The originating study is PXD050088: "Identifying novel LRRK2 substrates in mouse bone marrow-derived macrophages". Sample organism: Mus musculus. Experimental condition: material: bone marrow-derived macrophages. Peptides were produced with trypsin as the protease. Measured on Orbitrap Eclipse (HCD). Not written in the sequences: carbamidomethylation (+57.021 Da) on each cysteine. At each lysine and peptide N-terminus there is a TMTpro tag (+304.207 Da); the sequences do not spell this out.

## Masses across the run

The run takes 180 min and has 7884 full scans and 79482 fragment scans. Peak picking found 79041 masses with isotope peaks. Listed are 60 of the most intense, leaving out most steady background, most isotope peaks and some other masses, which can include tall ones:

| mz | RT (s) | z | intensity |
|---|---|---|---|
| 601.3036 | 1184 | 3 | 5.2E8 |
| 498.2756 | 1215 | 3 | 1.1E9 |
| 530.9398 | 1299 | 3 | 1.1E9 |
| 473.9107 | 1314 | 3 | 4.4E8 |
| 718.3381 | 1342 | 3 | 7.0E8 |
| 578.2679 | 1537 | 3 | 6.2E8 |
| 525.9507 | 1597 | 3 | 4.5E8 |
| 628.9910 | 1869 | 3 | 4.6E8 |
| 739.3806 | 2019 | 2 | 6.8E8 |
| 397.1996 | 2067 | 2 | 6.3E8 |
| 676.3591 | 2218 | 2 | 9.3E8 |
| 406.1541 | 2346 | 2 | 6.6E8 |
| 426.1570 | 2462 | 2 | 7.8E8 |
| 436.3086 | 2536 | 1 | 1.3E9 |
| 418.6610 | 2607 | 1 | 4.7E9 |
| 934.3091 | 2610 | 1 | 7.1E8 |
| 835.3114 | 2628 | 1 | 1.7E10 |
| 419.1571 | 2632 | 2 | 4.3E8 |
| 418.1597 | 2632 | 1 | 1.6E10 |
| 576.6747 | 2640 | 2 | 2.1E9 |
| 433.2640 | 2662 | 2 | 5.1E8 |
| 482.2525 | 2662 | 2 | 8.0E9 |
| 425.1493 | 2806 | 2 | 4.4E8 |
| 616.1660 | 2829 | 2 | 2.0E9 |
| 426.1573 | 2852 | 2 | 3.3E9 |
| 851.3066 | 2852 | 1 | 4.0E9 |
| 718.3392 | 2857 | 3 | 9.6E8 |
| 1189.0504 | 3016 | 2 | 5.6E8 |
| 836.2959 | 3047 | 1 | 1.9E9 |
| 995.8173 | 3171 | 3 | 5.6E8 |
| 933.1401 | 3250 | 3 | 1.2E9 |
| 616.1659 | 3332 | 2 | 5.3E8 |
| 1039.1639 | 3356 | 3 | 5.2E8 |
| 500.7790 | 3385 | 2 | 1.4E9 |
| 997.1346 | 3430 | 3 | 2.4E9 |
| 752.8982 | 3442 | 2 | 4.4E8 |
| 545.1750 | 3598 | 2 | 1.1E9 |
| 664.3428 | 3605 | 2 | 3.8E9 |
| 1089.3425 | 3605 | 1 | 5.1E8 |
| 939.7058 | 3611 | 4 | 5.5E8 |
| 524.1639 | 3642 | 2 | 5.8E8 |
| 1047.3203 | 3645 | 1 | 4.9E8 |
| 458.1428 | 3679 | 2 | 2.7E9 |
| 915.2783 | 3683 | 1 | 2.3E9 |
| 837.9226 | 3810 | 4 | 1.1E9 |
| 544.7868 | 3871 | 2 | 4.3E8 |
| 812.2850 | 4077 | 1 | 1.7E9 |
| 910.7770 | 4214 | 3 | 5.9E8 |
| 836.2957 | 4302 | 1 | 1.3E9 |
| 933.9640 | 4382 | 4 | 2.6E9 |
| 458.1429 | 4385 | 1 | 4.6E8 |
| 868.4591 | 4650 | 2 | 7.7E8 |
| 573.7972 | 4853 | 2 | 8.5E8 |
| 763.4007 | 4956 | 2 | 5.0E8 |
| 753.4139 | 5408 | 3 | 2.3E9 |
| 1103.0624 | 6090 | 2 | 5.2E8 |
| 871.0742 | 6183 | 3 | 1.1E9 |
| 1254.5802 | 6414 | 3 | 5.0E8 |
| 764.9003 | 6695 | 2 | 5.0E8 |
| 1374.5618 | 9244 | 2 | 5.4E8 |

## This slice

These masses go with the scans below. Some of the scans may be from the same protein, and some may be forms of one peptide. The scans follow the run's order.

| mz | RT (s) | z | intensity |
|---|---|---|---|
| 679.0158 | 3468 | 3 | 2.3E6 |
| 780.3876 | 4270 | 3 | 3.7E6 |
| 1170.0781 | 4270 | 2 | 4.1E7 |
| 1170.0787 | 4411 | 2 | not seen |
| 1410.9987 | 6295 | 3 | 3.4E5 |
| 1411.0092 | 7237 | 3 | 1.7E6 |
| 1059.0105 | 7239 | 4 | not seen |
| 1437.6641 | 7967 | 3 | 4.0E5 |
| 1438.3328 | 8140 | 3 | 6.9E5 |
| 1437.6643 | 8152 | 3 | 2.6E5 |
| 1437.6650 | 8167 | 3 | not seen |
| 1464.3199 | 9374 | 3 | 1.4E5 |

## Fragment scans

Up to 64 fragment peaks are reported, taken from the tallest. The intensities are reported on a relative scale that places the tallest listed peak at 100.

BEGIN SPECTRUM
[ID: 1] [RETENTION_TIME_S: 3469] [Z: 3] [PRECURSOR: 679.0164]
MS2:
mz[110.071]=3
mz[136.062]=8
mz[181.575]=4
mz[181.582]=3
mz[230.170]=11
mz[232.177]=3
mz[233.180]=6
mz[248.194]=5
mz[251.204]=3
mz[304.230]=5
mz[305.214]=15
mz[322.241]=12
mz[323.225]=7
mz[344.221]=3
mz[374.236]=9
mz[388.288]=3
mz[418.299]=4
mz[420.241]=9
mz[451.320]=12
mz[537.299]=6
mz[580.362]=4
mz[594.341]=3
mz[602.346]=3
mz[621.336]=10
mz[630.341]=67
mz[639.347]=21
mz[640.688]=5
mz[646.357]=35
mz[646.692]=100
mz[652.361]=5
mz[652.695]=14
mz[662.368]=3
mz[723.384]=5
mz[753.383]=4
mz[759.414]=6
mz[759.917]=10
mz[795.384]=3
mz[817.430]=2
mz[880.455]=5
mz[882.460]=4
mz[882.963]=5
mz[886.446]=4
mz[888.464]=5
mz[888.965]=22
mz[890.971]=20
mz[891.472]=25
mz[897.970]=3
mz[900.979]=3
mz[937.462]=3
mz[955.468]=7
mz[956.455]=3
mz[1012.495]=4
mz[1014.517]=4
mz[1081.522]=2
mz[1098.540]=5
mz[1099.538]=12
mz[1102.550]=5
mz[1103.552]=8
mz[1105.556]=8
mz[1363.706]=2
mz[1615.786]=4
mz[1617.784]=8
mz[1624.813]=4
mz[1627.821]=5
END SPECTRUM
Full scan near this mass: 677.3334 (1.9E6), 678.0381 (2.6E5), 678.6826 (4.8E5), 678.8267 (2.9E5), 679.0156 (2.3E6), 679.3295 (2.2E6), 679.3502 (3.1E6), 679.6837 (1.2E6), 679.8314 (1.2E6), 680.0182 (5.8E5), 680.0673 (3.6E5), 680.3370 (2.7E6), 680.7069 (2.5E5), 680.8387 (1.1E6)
Putative peptide: DLS(+79.97)LERDNQEK [strong, 90%]
Ion assignments: p-H3PO4+++ 646.357; whole tag 305.214; y1 451.320; y10-H3PO4++ iso1 759.917; b1 420.241; y10-H3PO4++ 759.414; y10 1615.786; y2 580.362; b3-H3PO4 602.346; b6-NH3 1081.522

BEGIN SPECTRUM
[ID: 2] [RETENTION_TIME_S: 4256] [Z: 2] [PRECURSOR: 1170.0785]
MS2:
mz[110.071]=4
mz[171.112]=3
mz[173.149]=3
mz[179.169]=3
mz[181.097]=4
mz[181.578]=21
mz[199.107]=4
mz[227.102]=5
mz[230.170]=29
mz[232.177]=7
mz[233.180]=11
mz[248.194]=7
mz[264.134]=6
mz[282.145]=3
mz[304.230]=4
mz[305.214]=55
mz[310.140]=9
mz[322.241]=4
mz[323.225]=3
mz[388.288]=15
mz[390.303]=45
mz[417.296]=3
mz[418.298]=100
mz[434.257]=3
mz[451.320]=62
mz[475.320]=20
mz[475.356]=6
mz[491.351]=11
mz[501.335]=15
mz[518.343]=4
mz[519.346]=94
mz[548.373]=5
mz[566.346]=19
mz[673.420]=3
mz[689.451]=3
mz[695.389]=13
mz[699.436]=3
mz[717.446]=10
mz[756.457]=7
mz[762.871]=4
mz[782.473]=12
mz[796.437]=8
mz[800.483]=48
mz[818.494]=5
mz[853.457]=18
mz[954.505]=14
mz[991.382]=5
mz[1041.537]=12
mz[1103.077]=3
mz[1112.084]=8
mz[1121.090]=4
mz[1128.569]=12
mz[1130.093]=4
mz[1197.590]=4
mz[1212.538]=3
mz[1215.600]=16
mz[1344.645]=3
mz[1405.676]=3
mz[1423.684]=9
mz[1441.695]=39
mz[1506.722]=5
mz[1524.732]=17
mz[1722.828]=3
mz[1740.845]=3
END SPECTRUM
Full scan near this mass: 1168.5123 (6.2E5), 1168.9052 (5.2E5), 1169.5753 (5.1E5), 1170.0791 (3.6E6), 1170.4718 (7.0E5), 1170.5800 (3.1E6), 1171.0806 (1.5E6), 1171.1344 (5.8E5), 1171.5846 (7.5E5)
Putative peptide: LTPTT(+79.97)PESSSTGTEDK [very strong, 99%]
Ion assignments: b1 418.298; b2 519.346; y1 451.320; whole tag 305.214; b5-H3PO4 800.483; a1 390.303; y11 1441.695; y2 566.346; y5 853.457; y12-H3PO4 1524.732; y9 1215.600; b2-H2O 501.335; y6 954.505; y3 695.389; y8 1128.569; y7 1041.537; a2 491.351; b4 717.446; y11-H2O 1423.684; y4 796.437; int(PE) 227.102; y9-H2O 1197.590; int(TP-H2O) 181.097; p-H3PO4++ 1121.090; y12-H3PO4++ 762.871; int(TP) 199.107; y10 1344.645; a4 689.451; int(TP-CO) 171.112; b4-H2O 699.436; y14-H3PO4 1722.828

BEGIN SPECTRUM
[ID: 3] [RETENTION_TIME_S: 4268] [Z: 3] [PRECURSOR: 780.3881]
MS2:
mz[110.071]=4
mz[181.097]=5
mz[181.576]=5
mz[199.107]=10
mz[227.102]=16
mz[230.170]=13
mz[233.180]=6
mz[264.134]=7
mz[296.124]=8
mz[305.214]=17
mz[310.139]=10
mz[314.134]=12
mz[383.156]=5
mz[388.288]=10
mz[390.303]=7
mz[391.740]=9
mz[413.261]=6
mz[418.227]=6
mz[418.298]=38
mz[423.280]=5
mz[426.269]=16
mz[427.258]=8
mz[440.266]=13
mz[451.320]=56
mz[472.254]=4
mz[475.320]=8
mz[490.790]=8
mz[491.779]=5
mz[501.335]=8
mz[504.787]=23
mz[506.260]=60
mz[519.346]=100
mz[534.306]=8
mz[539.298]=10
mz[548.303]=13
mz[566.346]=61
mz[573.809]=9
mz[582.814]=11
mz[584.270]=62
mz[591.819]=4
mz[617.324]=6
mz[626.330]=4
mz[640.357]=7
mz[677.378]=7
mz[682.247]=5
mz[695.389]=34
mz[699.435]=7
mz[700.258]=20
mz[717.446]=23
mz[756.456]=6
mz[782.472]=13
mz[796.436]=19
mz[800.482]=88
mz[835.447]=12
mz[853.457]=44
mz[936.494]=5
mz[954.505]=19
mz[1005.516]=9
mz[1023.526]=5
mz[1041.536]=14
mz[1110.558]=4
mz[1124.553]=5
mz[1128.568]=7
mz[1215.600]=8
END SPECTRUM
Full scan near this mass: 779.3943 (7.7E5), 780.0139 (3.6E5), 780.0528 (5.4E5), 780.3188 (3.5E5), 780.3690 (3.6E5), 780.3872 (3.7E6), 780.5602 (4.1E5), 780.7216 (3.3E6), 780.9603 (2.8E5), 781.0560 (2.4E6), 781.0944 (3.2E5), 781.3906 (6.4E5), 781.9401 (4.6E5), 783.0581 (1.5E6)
Same neutral mass as scan 2, at another charge and at about the same time. Shared peaks include scan 2's y2, y3, y4, y5, y6, y7, y8 and y9.
Putative peptide: LTPTT(+79.97)PESSSTGTEDK [very strong, 98%]
Ion assignments: b2 519.346; b5-H3PO4 800.482; y2 566.346; y1 451.320; y5 853.457; b1 418.298; y3 695.389; b4 717.446; y4 796.436; y6 954.505; whole tag 305.214; int(PE) 227.102; y7 1041.536; y5-H2O 835.447; int(PES) 314.134; int(TP) 199.107; b2-H2O 501.335; int(PES-H2O) 296.124; y9 1215.600; a1 390.303; b4-H2O 699.435; y3-H2O 677.378; y8 1128.568; y5-H2O++ 418.227; b7 1124.553; y7-H2O 1023.526; int(TP-H2O) 181.097; y6-H2O 936.494; y8-H2O 1110.558

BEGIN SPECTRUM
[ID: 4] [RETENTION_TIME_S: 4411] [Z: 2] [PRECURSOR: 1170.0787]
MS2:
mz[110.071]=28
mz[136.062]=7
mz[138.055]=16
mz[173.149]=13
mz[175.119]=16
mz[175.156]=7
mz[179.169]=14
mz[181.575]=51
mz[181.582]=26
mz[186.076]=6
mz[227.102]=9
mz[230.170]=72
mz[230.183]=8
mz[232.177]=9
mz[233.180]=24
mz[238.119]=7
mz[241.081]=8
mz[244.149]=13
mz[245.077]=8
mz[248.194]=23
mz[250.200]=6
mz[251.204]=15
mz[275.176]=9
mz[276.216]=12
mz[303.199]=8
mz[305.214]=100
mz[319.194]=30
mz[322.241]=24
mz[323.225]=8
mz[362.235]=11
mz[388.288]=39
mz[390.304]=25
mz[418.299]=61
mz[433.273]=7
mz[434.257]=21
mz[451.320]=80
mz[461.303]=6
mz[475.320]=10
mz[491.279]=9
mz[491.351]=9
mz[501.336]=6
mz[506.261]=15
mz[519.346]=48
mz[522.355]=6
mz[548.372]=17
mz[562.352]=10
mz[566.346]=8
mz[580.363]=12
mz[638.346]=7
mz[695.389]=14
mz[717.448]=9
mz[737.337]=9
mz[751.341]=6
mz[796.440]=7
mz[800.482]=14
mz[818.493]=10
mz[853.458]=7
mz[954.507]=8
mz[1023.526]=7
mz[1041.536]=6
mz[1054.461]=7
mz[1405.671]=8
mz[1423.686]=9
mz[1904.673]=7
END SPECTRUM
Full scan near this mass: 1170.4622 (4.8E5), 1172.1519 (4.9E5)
Putative peptide: LTPTTPES(+79.97)SSTGTEDK [weak, 45%] or LTPTTPESS(+79.97)STGTEDK [very weak, 35%] or LTPTT(+79.97)PESSSTGTEDK [very weak, 5%] or LTPTTPESSS(+79.97)TGTEDK [very weak, 5%]
Same sequence; the site is what is uncertain.
Ion assignments, assuming the first: whole tag 305.214; y1 451.320; b1 418.299; b2 519.346; a1 390.304; b5-H2O 800.482; y3 695.389; b5 818.493; b4 717.448; a2 491.351; y11-H3PO4 1423.686; y2 566.346; y6 954.507; y4 796.440; y7-H2O 1023.526; y5 853.458; y7 1041.536; b2-H2O 501.336

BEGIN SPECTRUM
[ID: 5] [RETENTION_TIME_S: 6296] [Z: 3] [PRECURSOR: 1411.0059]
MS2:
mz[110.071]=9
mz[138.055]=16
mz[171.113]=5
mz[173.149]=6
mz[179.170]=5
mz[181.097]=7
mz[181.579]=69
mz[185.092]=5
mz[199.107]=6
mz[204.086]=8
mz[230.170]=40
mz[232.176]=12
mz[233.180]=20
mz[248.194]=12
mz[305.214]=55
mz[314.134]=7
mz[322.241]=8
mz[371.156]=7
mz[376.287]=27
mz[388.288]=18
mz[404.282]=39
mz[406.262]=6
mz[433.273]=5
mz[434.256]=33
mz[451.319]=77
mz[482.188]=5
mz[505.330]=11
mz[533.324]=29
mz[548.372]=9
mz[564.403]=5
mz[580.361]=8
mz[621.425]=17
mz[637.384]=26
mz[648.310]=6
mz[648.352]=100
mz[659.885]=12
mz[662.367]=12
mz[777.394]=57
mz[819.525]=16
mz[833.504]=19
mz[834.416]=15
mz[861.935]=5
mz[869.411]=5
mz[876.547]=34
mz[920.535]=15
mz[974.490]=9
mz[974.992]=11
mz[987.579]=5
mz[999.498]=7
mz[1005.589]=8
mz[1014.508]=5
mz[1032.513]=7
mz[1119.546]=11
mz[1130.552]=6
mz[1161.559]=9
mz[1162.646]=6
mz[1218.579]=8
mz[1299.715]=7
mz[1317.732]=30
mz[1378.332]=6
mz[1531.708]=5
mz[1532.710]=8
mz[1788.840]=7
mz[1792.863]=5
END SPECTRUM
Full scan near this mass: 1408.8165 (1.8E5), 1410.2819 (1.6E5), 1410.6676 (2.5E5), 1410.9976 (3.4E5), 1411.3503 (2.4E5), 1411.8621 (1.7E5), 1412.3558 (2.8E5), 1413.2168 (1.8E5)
Putative peptide: EVDPSTGELQS(+79.97)LQM(+15.99)PESEGPSSLDPSQEGPTGLK [weak, 40%] or EVDPSTGELQSLQM(+15.99)PESEGPSS(+79.97)LDPSQEGPTGLK [very weak, 15%] or EVDPSTGELQSLQM(+15.99)PES(+79.97)EGPSSLDPSQEGPTGLK [very weak, 15%] or EVDPSTGELQSLQM(+15.99)PESEGPS(+79.97)SLDPSQEGPTGLK [very weak, 15%]
Same sequence; the site is what is uncertain.
Ion assignments, assuming the first: b3 648.352; y1 451.319; whole tag 305.214; y6 876.547; b1 434.256; y10 1317.732; b2 533.324; y3 621.425; y5 819.525; a2 505.330; b8 1119.546; y7 1005.589; y10-H2O 1299.715; int(PES) 314.134; int(SEGP) 371.156; a1 406.262; y7-H2O 987.579; y2 564.403

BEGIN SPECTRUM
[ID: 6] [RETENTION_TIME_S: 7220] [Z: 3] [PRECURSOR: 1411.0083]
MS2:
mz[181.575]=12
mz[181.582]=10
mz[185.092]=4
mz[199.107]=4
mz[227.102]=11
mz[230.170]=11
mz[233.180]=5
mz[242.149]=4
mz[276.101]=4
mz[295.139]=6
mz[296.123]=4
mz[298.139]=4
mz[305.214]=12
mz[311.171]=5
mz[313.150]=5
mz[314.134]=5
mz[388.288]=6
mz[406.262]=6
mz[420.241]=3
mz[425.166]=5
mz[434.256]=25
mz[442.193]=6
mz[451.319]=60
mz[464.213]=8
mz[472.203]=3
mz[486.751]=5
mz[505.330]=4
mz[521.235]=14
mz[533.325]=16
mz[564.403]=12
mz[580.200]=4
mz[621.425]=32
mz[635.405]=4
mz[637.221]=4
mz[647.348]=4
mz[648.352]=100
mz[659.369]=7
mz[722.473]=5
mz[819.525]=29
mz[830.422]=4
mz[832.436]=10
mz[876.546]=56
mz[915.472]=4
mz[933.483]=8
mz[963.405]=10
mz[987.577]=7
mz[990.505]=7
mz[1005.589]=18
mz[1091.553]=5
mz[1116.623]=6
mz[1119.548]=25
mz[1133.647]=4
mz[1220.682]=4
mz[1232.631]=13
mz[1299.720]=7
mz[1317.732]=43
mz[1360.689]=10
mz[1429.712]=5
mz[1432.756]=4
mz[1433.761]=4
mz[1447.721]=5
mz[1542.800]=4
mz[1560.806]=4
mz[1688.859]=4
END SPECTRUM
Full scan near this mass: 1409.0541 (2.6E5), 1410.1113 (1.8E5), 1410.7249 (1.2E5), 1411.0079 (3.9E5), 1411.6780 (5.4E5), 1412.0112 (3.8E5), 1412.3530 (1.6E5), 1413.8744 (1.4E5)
Putative peptide: EVDPSTGELQSLQM(+15.99)PESEGPS(+79.97)SLDPSQEGPTGLK [very weak, 35%] or EVDPSTGELQSLQM(+15.99)PES(+79.97)EGPSSLDPSQEGPTGLK [very weak, 35%] or EVDPSTGELQSLQM(+15.99)PESEGPSS(+79.97)LDPSQEGPTGLK [very weak, 30%]
Same sequence; the site is what is uncertain.
Ion assignments, assuming the first: b3 648.352; y1 451.319; y6 876.546; y10 1317.732; y3 621.425; y5 819.525; b1 434.256; b8 1119.548; y7 1005.589; b2 533.325; b9 1232.631; y2 564.403; whole tag 305.214; int(PE) 227.102; b5 832.436; b10 1360.689; b6 933.483; y10++ 659.369; y10-H2O 1299.720; y7-H2O 987.577; b7 990.505; int(PSQE) 442.193; y8-NH3 1116.623; a1 406.262; int(PSQ-H2O) 295.139; b11-H2O 1429.712; b11 1447.721; int(PSQ) 313.150; y4 722.473; int(PES) 314.134; a8 1091.553; int(PS) 185.092; b12 1560.806; b13 1688.859; b6-H2O 915.472; y9 1220.682; int(QM(+15.99)) 276.101; y11 iso1 1433.761; y8 1133.647; y11 1432.756; a2 505.330; b12-H2O 1542.800; int(PS(+79.97)SLD) 580.200; int(PT) 199.107; int(LQ) 242.149; int(PES-H2O) 296.123; int(PSTGE) 472.203

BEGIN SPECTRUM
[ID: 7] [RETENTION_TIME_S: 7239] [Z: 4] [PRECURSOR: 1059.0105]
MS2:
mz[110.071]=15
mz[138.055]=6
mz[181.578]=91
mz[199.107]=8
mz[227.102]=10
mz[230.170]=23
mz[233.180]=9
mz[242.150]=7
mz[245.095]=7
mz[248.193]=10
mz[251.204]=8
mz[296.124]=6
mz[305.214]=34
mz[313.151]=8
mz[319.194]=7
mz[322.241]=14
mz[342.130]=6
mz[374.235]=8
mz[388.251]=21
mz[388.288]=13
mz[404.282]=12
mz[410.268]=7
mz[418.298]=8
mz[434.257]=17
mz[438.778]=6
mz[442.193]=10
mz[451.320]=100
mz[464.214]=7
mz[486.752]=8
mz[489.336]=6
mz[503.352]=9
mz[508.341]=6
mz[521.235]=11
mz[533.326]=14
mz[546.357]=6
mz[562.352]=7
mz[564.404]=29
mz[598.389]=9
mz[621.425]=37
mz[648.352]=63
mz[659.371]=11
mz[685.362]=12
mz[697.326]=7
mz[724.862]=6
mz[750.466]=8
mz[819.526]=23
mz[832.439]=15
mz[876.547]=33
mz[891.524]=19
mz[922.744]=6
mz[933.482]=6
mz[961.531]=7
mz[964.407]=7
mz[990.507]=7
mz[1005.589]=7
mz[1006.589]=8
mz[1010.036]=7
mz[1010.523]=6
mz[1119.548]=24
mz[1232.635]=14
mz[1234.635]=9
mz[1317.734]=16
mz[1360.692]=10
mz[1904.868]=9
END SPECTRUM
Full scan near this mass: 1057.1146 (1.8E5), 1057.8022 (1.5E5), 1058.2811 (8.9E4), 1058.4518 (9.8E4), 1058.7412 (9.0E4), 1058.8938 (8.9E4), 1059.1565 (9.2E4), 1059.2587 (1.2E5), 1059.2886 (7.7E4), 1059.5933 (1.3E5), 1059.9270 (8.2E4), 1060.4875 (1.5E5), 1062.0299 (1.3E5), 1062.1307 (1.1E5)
Putative peptide: EVDPSTGELQS(+79.97)LQM(+15.99)PESEGPSSLDPSQEGPTGLK as its M+2 isotope [very weak, 35%] or EVDPSTGELQSLQM(+15.99)PES(+79.97)EGPSSLDPSQEGPTGLK as its M+2 isotope [very weak, 20%] or EVDPSTGELQSLQM(+15.99)PESEGPS(+79.97)SLDPSQEGPTGLK as its M+2 isotope [very weak, 20%] or EVDPSTGELQSLQM(+15.99)PESEGPSS(+79.97)LDPSQEGPTGLK as its M+2 isotope [very weak, 15%]
Same sequence; the site is what is uncertain.
Ion assignments, assuming the first: y1 451.320; b3 648.352; y3 621.425; whole tag 305.214; y6 876.547; y2 564.404; b8 1119.548; y5 819.526; b1 434.257; y10 1317.734; b5 832.439; b9 1232.635; b2 533.326; y10++ 659.371; int(PSQE) 442.193; int(PE) 227.102; b10 1360.692; y7 iso1 1006.589; int(PSQ) 313.151; int(PT) 199.107; b7 990.507; int(LQ) 242.150; y7 1005.589; y5++ 410.268; int(M(+15.99)P) 245.095; b6 933.482; y6++ 438.778

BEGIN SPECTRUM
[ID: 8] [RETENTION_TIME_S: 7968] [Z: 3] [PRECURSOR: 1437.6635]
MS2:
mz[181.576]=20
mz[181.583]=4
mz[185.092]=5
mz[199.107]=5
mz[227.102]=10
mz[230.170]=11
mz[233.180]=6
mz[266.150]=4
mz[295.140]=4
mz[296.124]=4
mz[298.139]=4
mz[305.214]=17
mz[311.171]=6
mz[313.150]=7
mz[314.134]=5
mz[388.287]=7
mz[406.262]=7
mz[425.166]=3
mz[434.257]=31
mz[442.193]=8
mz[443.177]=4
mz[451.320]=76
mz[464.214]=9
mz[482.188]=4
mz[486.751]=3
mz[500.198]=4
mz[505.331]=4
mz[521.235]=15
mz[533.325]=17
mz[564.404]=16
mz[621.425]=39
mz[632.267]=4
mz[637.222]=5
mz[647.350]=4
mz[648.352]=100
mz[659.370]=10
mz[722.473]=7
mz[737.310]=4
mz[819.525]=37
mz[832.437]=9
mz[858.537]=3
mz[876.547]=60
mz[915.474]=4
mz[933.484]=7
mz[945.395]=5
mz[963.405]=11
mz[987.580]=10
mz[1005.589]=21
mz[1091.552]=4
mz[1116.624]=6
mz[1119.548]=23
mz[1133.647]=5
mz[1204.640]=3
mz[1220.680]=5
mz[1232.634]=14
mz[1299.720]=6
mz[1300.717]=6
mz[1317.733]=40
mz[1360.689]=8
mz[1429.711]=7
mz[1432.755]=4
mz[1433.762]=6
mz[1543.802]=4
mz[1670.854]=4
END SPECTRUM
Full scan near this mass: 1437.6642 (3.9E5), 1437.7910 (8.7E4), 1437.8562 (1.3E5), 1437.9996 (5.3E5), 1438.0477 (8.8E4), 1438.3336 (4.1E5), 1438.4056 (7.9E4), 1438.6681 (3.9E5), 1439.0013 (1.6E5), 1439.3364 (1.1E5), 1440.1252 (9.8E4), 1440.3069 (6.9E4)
Putative peptide: EVDPSTGELQS(+79.97)LQM(+15.99)PESEGPS(+79.97)SLDPSQEGPTGLK [very weak, 30%] or EVDPSTGELQS(+79.97)LQM(+15.99)PESEGPSS(+79.97)LDPSQEGPTGLK [very weak, 25%] or EVDPSTGELQS(+79.97)LQM(+15.99)PES(+79.97)EGPSSLDPSQEGPTGLK [very weak, 25%] or EVDPSTGELQSLQM(+15.99)PES(+79.97)EGPS(+79.97)SLDPSQEGPTGLK [very weak, 5%]
Same sequence; the site is what is uncertain.
Ion assignments, assuming the first: b3 648.352; y1 451.320; y6 876.547; y10 1317.733; y3 621.425; y5 819.525; b1 434.257; b8 1119.548; y7 1005.589; b2 533.325; whole tag 305.214; y2 564.404; b9 1232.634; y10++ 659.370; int(PE) 227.102; y7-H2O 987.580; b5 832.437; int(PSQE) 442.193; b10 1360.689; y4 722.473; a1 406.262; b6 933.484; int(PSQ) 313.150; b11-H3PO4 1429.711; y10-NH3 1300.717; y8-NH3 1116.624; y10-H2O 1299.720; y11 iso1 1433.762; int(PT) 199.107; y8 1133.647; y9 1220.680; int(PS) 185.092; int(PES) 314.134; a2 505.331; int(PESE) 443.177; int(PSQ-H2O) 295.140; a8 1091.552; y11 1432.755; b13-H3PO4 1670.854; int(PESEG) 500.198; b6-H2O 915.474; int(PES-H2O) 296.124; y6-H2O 858.537; a9 1204.640

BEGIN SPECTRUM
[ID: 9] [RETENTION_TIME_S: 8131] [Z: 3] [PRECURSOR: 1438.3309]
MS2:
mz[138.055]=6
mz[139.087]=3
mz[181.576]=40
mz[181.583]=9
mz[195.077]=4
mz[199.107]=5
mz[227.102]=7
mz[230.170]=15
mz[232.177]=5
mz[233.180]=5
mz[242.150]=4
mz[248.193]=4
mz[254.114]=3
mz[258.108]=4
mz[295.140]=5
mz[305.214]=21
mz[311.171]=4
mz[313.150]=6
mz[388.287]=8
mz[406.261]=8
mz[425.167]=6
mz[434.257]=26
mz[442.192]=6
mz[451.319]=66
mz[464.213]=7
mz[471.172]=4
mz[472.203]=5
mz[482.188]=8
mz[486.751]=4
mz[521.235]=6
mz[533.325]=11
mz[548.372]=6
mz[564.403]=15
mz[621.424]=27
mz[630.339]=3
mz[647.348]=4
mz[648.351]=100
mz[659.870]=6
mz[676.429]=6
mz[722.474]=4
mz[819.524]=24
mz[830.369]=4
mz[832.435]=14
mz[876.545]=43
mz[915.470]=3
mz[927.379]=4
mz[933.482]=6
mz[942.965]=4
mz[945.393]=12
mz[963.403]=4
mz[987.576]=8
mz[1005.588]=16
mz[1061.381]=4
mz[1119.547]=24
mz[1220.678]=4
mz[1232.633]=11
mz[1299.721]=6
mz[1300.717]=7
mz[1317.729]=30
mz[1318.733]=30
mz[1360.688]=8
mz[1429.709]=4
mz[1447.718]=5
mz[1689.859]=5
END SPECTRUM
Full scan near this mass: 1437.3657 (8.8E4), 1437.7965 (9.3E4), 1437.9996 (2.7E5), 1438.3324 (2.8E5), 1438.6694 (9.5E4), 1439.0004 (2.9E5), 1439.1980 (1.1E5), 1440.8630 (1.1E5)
Putative peptide: EVDPSTGELQSLQM(+15.99)PES(+79.97)EGPSS(+79.97)LDPSQEGPTGLK as its M+2 isotope [very weak, 30%] or EVDPSTGELQSLQM(+15.99)PESEGPS(+79.97)S(+79.97)LDPSQEGPTGLK as its M+2 isotope [very weak, 30%] or EVDPSTGELQSLQM(+15.99)PES(+79.97)EGPS(+79.97)SLDPSQEGPTGLK as its M+2 isotope [very weak, 25%]
Same sequence; the site is what is uncertain.
Ion assignments, assuming the first: b3 648.351; y1 451.319; y6 876.545; y10 iso1 1318.733; y10 1317.729; y3 621.424; b1 434.257; y5 819.524; b8 1119.547; whole tag 305.214; y7 1005.588; y2 564.403; b5 832.435; b2 533.325; b9 1232.633; b10 1360.688; y7-H2O 987.576; a1 406.261; int(PE) 227.102; y10-H2O iso1 1300.717; y10-H2O 1299.721; int(PSQ) 313.150; b6 933.482; int(PSQE) 442.192; int(PSTGE) 472.203; int(PSQ-H2O) 295.140; int(PT) 199.107; b11 1447.718; int(LQ) 242.150; y4 722.474; y9 1220.678; b11-H2O 1429.709; int(QE) 258.108; b6-H2O 915.470; b3-H2O 630.339

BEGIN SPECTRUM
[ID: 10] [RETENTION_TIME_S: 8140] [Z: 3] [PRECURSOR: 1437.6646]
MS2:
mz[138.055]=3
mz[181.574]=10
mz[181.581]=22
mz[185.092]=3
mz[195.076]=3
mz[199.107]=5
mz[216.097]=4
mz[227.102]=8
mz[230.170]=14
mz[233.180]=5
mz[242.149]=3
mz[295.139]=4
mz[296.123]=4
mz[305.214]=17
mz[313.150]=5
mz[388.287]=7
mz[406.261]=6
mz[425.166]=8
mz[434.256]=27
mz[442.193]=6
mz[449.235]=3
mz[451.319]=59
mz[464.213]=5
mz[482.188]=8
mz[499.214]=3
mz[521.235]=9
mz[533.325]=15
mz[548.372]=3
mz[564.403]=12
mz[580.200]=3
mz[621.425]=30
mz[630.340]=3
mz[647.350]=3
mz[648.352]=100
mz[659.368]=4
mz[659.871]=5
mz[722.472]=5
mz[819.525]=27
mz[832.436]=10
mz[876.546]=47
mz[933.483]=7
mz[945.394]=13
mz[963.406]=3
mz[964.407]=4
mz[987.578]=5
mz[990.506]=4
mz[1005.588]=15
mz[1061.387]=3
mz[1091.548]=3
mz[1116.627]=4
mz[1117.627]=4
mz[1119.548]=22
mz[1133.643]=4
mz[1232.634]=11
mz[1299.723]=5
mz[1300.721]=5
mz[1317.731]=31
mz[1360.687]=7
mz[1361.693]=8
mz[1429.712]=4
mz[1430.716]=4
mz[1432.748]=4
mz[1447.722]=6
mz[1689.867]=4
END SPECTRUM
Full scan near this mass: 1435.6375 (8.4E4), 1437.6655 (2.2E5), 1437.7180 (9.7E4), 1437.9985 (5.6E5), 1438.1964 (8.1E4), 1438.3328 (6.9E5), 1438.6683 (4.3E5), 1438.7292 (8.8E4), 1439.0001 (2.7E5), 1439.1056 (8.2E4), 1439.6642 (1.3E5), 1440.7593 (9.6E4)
Putative peptide: EVDPSTGELQSLQM(+15.99)PES(+79.97)EGPS(+79.97)SLDPSQEGPTGLK [very weak, 30%] or EVDPSTGELQSLQM(+15.99)PES(+79.97)EGPSS(+79.97)LDPSQEGPTGLK [very weak, 30%] or EVDPSTGELQSLQM(+15.99)PESEGPS(+79.97)S(+79.97)LDPSQEGPTGLK [very weak, 30%]
Same sequence; the site is what is uncertain.
Ion assignments, assuming the first: b3 648.352; y1 451.319; y6 876.546; y10 1317.731; y3 621.425; b1 434.256; y5 819.525; b8 1119.548; whole tag 305.214; b2 533.325; y7 1005.588; y2 564.403; b9 1232.634; b5 832.436; b10 iso1 1361.693; int(PE) 227.102; b6 933.483; b10 1360.687; a1 406.261; int(PSQE) 442.193; b11 1447.722; int(PSQ) 313.150; y7-H2O 987.578; y10-H2O iso1 1300.721; y10++ iso1 659.871; int(PT) 199.107; y4 722.472; y10-H2O 1299.723; y8 1133.643; y8-NH3 iso1 1117.627; b11-H2O iso1 1430.716; b7 990.506; y11 1432.748; y8-NH3 1116.627; int(QS) 216.097; b11-H2O 1429.712; y10++ 659.368; int(PSQ-H2O) 295.139; b3-H2O 630.340; int(PS(+79.97)SLD) 580.200; int(PSQEG) 499.214; int(PS) 185.092; a8 1091.548; int(LQ) 242.149

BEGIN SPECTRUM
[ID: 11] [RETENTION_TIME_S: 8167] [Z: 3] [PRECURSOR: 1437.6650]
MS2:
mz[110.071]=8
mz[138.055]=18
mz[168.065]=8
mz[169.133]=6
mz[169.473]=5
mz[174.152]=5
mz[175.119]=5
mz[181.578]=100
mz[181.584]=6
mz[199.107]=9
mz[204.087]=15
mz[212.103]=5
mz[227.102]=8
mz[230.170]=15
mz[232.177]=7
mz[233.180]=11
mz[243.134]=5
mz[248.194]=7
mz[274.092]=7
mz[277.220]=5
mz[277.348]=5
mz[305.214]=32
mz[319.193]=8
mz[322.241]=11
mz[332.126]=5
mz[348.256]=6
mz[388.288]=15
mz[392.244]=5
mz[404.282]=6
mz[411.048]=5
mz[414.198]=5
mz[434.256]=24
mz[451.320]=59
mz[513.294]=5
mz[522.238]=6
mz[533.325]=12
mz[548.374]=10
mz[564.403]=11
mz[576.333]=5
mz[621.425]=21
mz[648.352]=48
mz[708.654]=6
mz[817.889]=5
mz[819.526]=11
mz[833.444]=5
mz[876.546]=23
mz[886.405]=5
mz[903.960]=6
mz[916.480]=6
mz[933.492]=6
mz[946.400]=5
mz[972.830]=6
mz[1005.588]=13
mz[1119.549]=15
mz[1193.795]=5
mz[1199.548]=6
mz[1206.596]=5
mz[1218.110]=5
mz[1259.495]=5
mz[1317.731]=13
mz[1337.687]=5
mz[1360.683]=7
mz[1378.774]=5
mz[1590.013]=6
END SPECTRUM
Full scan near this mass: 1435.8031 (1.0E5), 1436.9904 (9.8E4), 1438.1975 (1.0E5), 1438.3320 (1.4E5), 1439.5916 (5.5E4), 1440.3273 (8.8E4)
Putative peptide: EVDPSTGELQS(+79.97)LQM(+15.99)PES(+79.97)EGPSSLDPSQEGPTGLK [very weak, 20%] or EVDPSTGELQS(+79.97)LQM(+15.99)PESEGPSS(+79.97)LDPSQEGPTGLK [very weak, 20%] or EVDPSTGELQS(+79.97)LQM(+15.99)PESEGPS(+79.97)SLDPSQEGPTGLK [very weak, 20%] or EVDPSTGELQSLQM(+15.99)PESEGPS(+79.97)S(+79.97)LDPSQEGPTGLK [very weak, 10%]
Same sequence; the site is what is uncertain.
Ion assignments, assuming the first: y1 451.320; b3 648.352; whole tag 305.214; b1 434.256; y6 876.546; y3 621.425; b8 1119.549; y10 1317.731; y7 1005.588; b2 533.325; y2 564.403; y5 819.526; b10 1360.683; b6 933.492

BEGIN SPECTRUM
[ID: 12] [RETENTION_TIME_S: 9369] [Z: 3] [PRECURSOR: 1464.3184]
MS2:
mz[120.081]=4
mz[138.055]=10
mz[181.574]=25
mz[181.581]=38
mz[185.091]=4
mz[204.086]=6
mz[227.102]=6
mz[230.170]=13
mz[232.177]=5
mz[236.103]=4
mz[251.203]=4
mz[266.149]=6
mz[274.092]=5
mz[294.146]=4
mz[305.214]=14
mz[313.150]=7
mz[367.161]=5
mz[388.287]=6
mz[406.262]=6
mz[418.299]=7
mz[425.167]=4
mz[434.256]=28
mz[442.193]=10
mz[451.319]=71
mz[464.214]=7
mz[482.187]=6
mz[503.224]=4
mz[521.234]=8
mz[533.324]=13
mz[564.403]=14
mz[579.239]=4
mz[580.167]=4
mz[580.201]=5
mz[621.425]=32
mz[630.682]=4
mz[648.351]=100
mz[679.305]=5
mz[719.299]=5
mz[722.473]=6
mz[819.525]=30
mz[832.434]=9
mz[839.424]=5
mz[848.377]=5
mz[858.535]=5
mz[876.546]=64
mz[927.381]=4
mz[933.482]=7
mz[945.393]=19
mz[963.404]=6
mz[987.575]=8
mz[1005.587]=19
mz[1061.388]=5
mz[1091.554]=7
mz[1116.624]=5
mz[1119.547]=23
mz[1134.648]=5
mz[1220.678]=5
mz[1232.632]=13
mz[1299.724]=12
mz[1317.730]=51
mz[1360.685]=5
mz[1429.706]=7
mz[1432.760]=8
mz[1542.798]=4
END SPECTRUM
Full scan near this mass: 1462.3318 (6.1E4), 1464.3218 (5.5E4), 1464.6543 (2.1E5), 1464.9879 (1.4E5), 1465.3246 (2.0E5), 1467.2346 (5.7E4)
Putative peptide: EVDPSTGELQS(+79.97)LQM(+15.99)PES(+79.97)EGPS(+79.97)SLDPSQEGPTGLK [very weak, 30%] or EVDPSTGELQS(+79.97)LQM(+15.99)PESEGPS(+79.97)S(+79.97)LDPSQEGPTGLK [very weak, 25%] or EVDPSTGELQS(+79.97)LQM(+15.99)PES(+79.97)EGPSS(+79.97)LDPSQEGPTGLK [very weak, 25%] or EVDPSTGELQSLQM(+15.99)PES(+79.97)EGPS(+79.97)S(+79.97)LDPSQEGPTGLK [very weak, 15%]
Same sequence; the site is what is uncertain.
Ion assignments, assuming the first: b3 648.351; y1 451.319; y6 876.546; y10 1317.730; y3 621.425; y5 819.525; b1 434.256; b8 1119.547; y7 1005.587; whole tag 305.214; y2 564.403; b9 1232.632; b2 533.324; y10-H2O 1299.724; int(PSQE) 442.193; b5 832.434; y7-H2O 987.575; y11 1432.760; b6 933.482; int(PSQ) 313.150; b11-H3PO4 1429.706; a8 1091.554; a1 406.262; y4 722.473; int(PE) 227.102; y9 1220.678; b10 1360.685; y8-NH3 1116.624; int(PS(+79.97)SLD) 580.201; y6-H2O 858.535; int(PS) 185.091; b12-H3PO4 1542.798; int(PES(+79.97)EG) 580.167

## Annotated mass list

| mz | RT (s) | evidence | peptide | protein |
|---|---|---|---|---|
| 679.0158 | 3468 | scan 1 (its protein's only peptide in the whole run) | DLS(+79.97)LERDNQEK | Ifi207 (rests on one peptide) |
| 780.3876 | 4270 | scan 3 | LTPTT(+79.97)PESSSTGTEDK | Sqstm1 |
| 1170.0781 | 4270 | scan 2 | LTPTT(+79.97)PESSSTGTEDK | Sqstm1 |
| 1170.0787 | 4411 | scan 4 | LTPTTPES(+79.97)SSTGTEDK (site uncertain) | Sqstm1 |
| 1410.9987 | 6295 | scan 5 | EVDPSTGELQS(+79.97)LQM(+15.99)PESEGPSSLDPSQEGPTGLK (site uncertain) | Sqstm1 |
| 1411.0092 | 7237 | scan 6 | EVDPSTGELQSLQM(+15.99)PESEGPS(+79.97)SLDPSQEGPTGLK (site uncertain) | Sqstm1 |
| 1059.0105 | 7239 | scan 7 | EVDPSTGELQS(+79.97)LQM(+15.99)PESEGPSSLDPSQEGPTGLK as its M+2 isotope (site uncertain) | Sqstm1 |
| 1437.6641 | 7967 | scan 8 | EVDPSTGELQS(+79.97)LQM(+15.99)PESEGPS(+79.97)SLDPSQEGPTGLK (site uncertain) | Sqstm1 |
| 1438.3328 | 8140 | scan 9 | EVDPSTGELQSLQM(+15.99)PES(+79.97)EGPSS(+79.97)LDPSQEGPTGLK as its M+2 isotope (site uncertain) | Sqstm1 |
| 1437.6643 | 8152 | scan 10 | EVDPSTGELQSLQM(+15.99)PES(+79.97)EGPS(+79.97)SLDPSQEGPTGLK (site uncertain) | Sqstm1 |
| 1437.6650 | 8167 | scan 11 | EVDPSTGELQS(+79.97)LQM(+15.99)PES(+79.97)EGPSSLDPSQEGPTGLK (only a guess) | Sqstm1, if the peptide is right |
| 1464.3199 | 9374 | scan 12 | EVDPSTGELQS(+79.97)LQM(+15.99)PES(+79.97)EGPS(+79.97)SLDPSQEGPTGLK (site uncertain) | Sqstm1 |

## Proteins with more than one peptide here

- Scans 2, 3, 4, 5, 6, 7, 8, 9, 10 and 12: 2 peptides of Sequestosome-1 (Sqstm1, Q64337). These scans cover residues 268-283 and 347-380 of its 442 residues. Scan 11 may belong here too.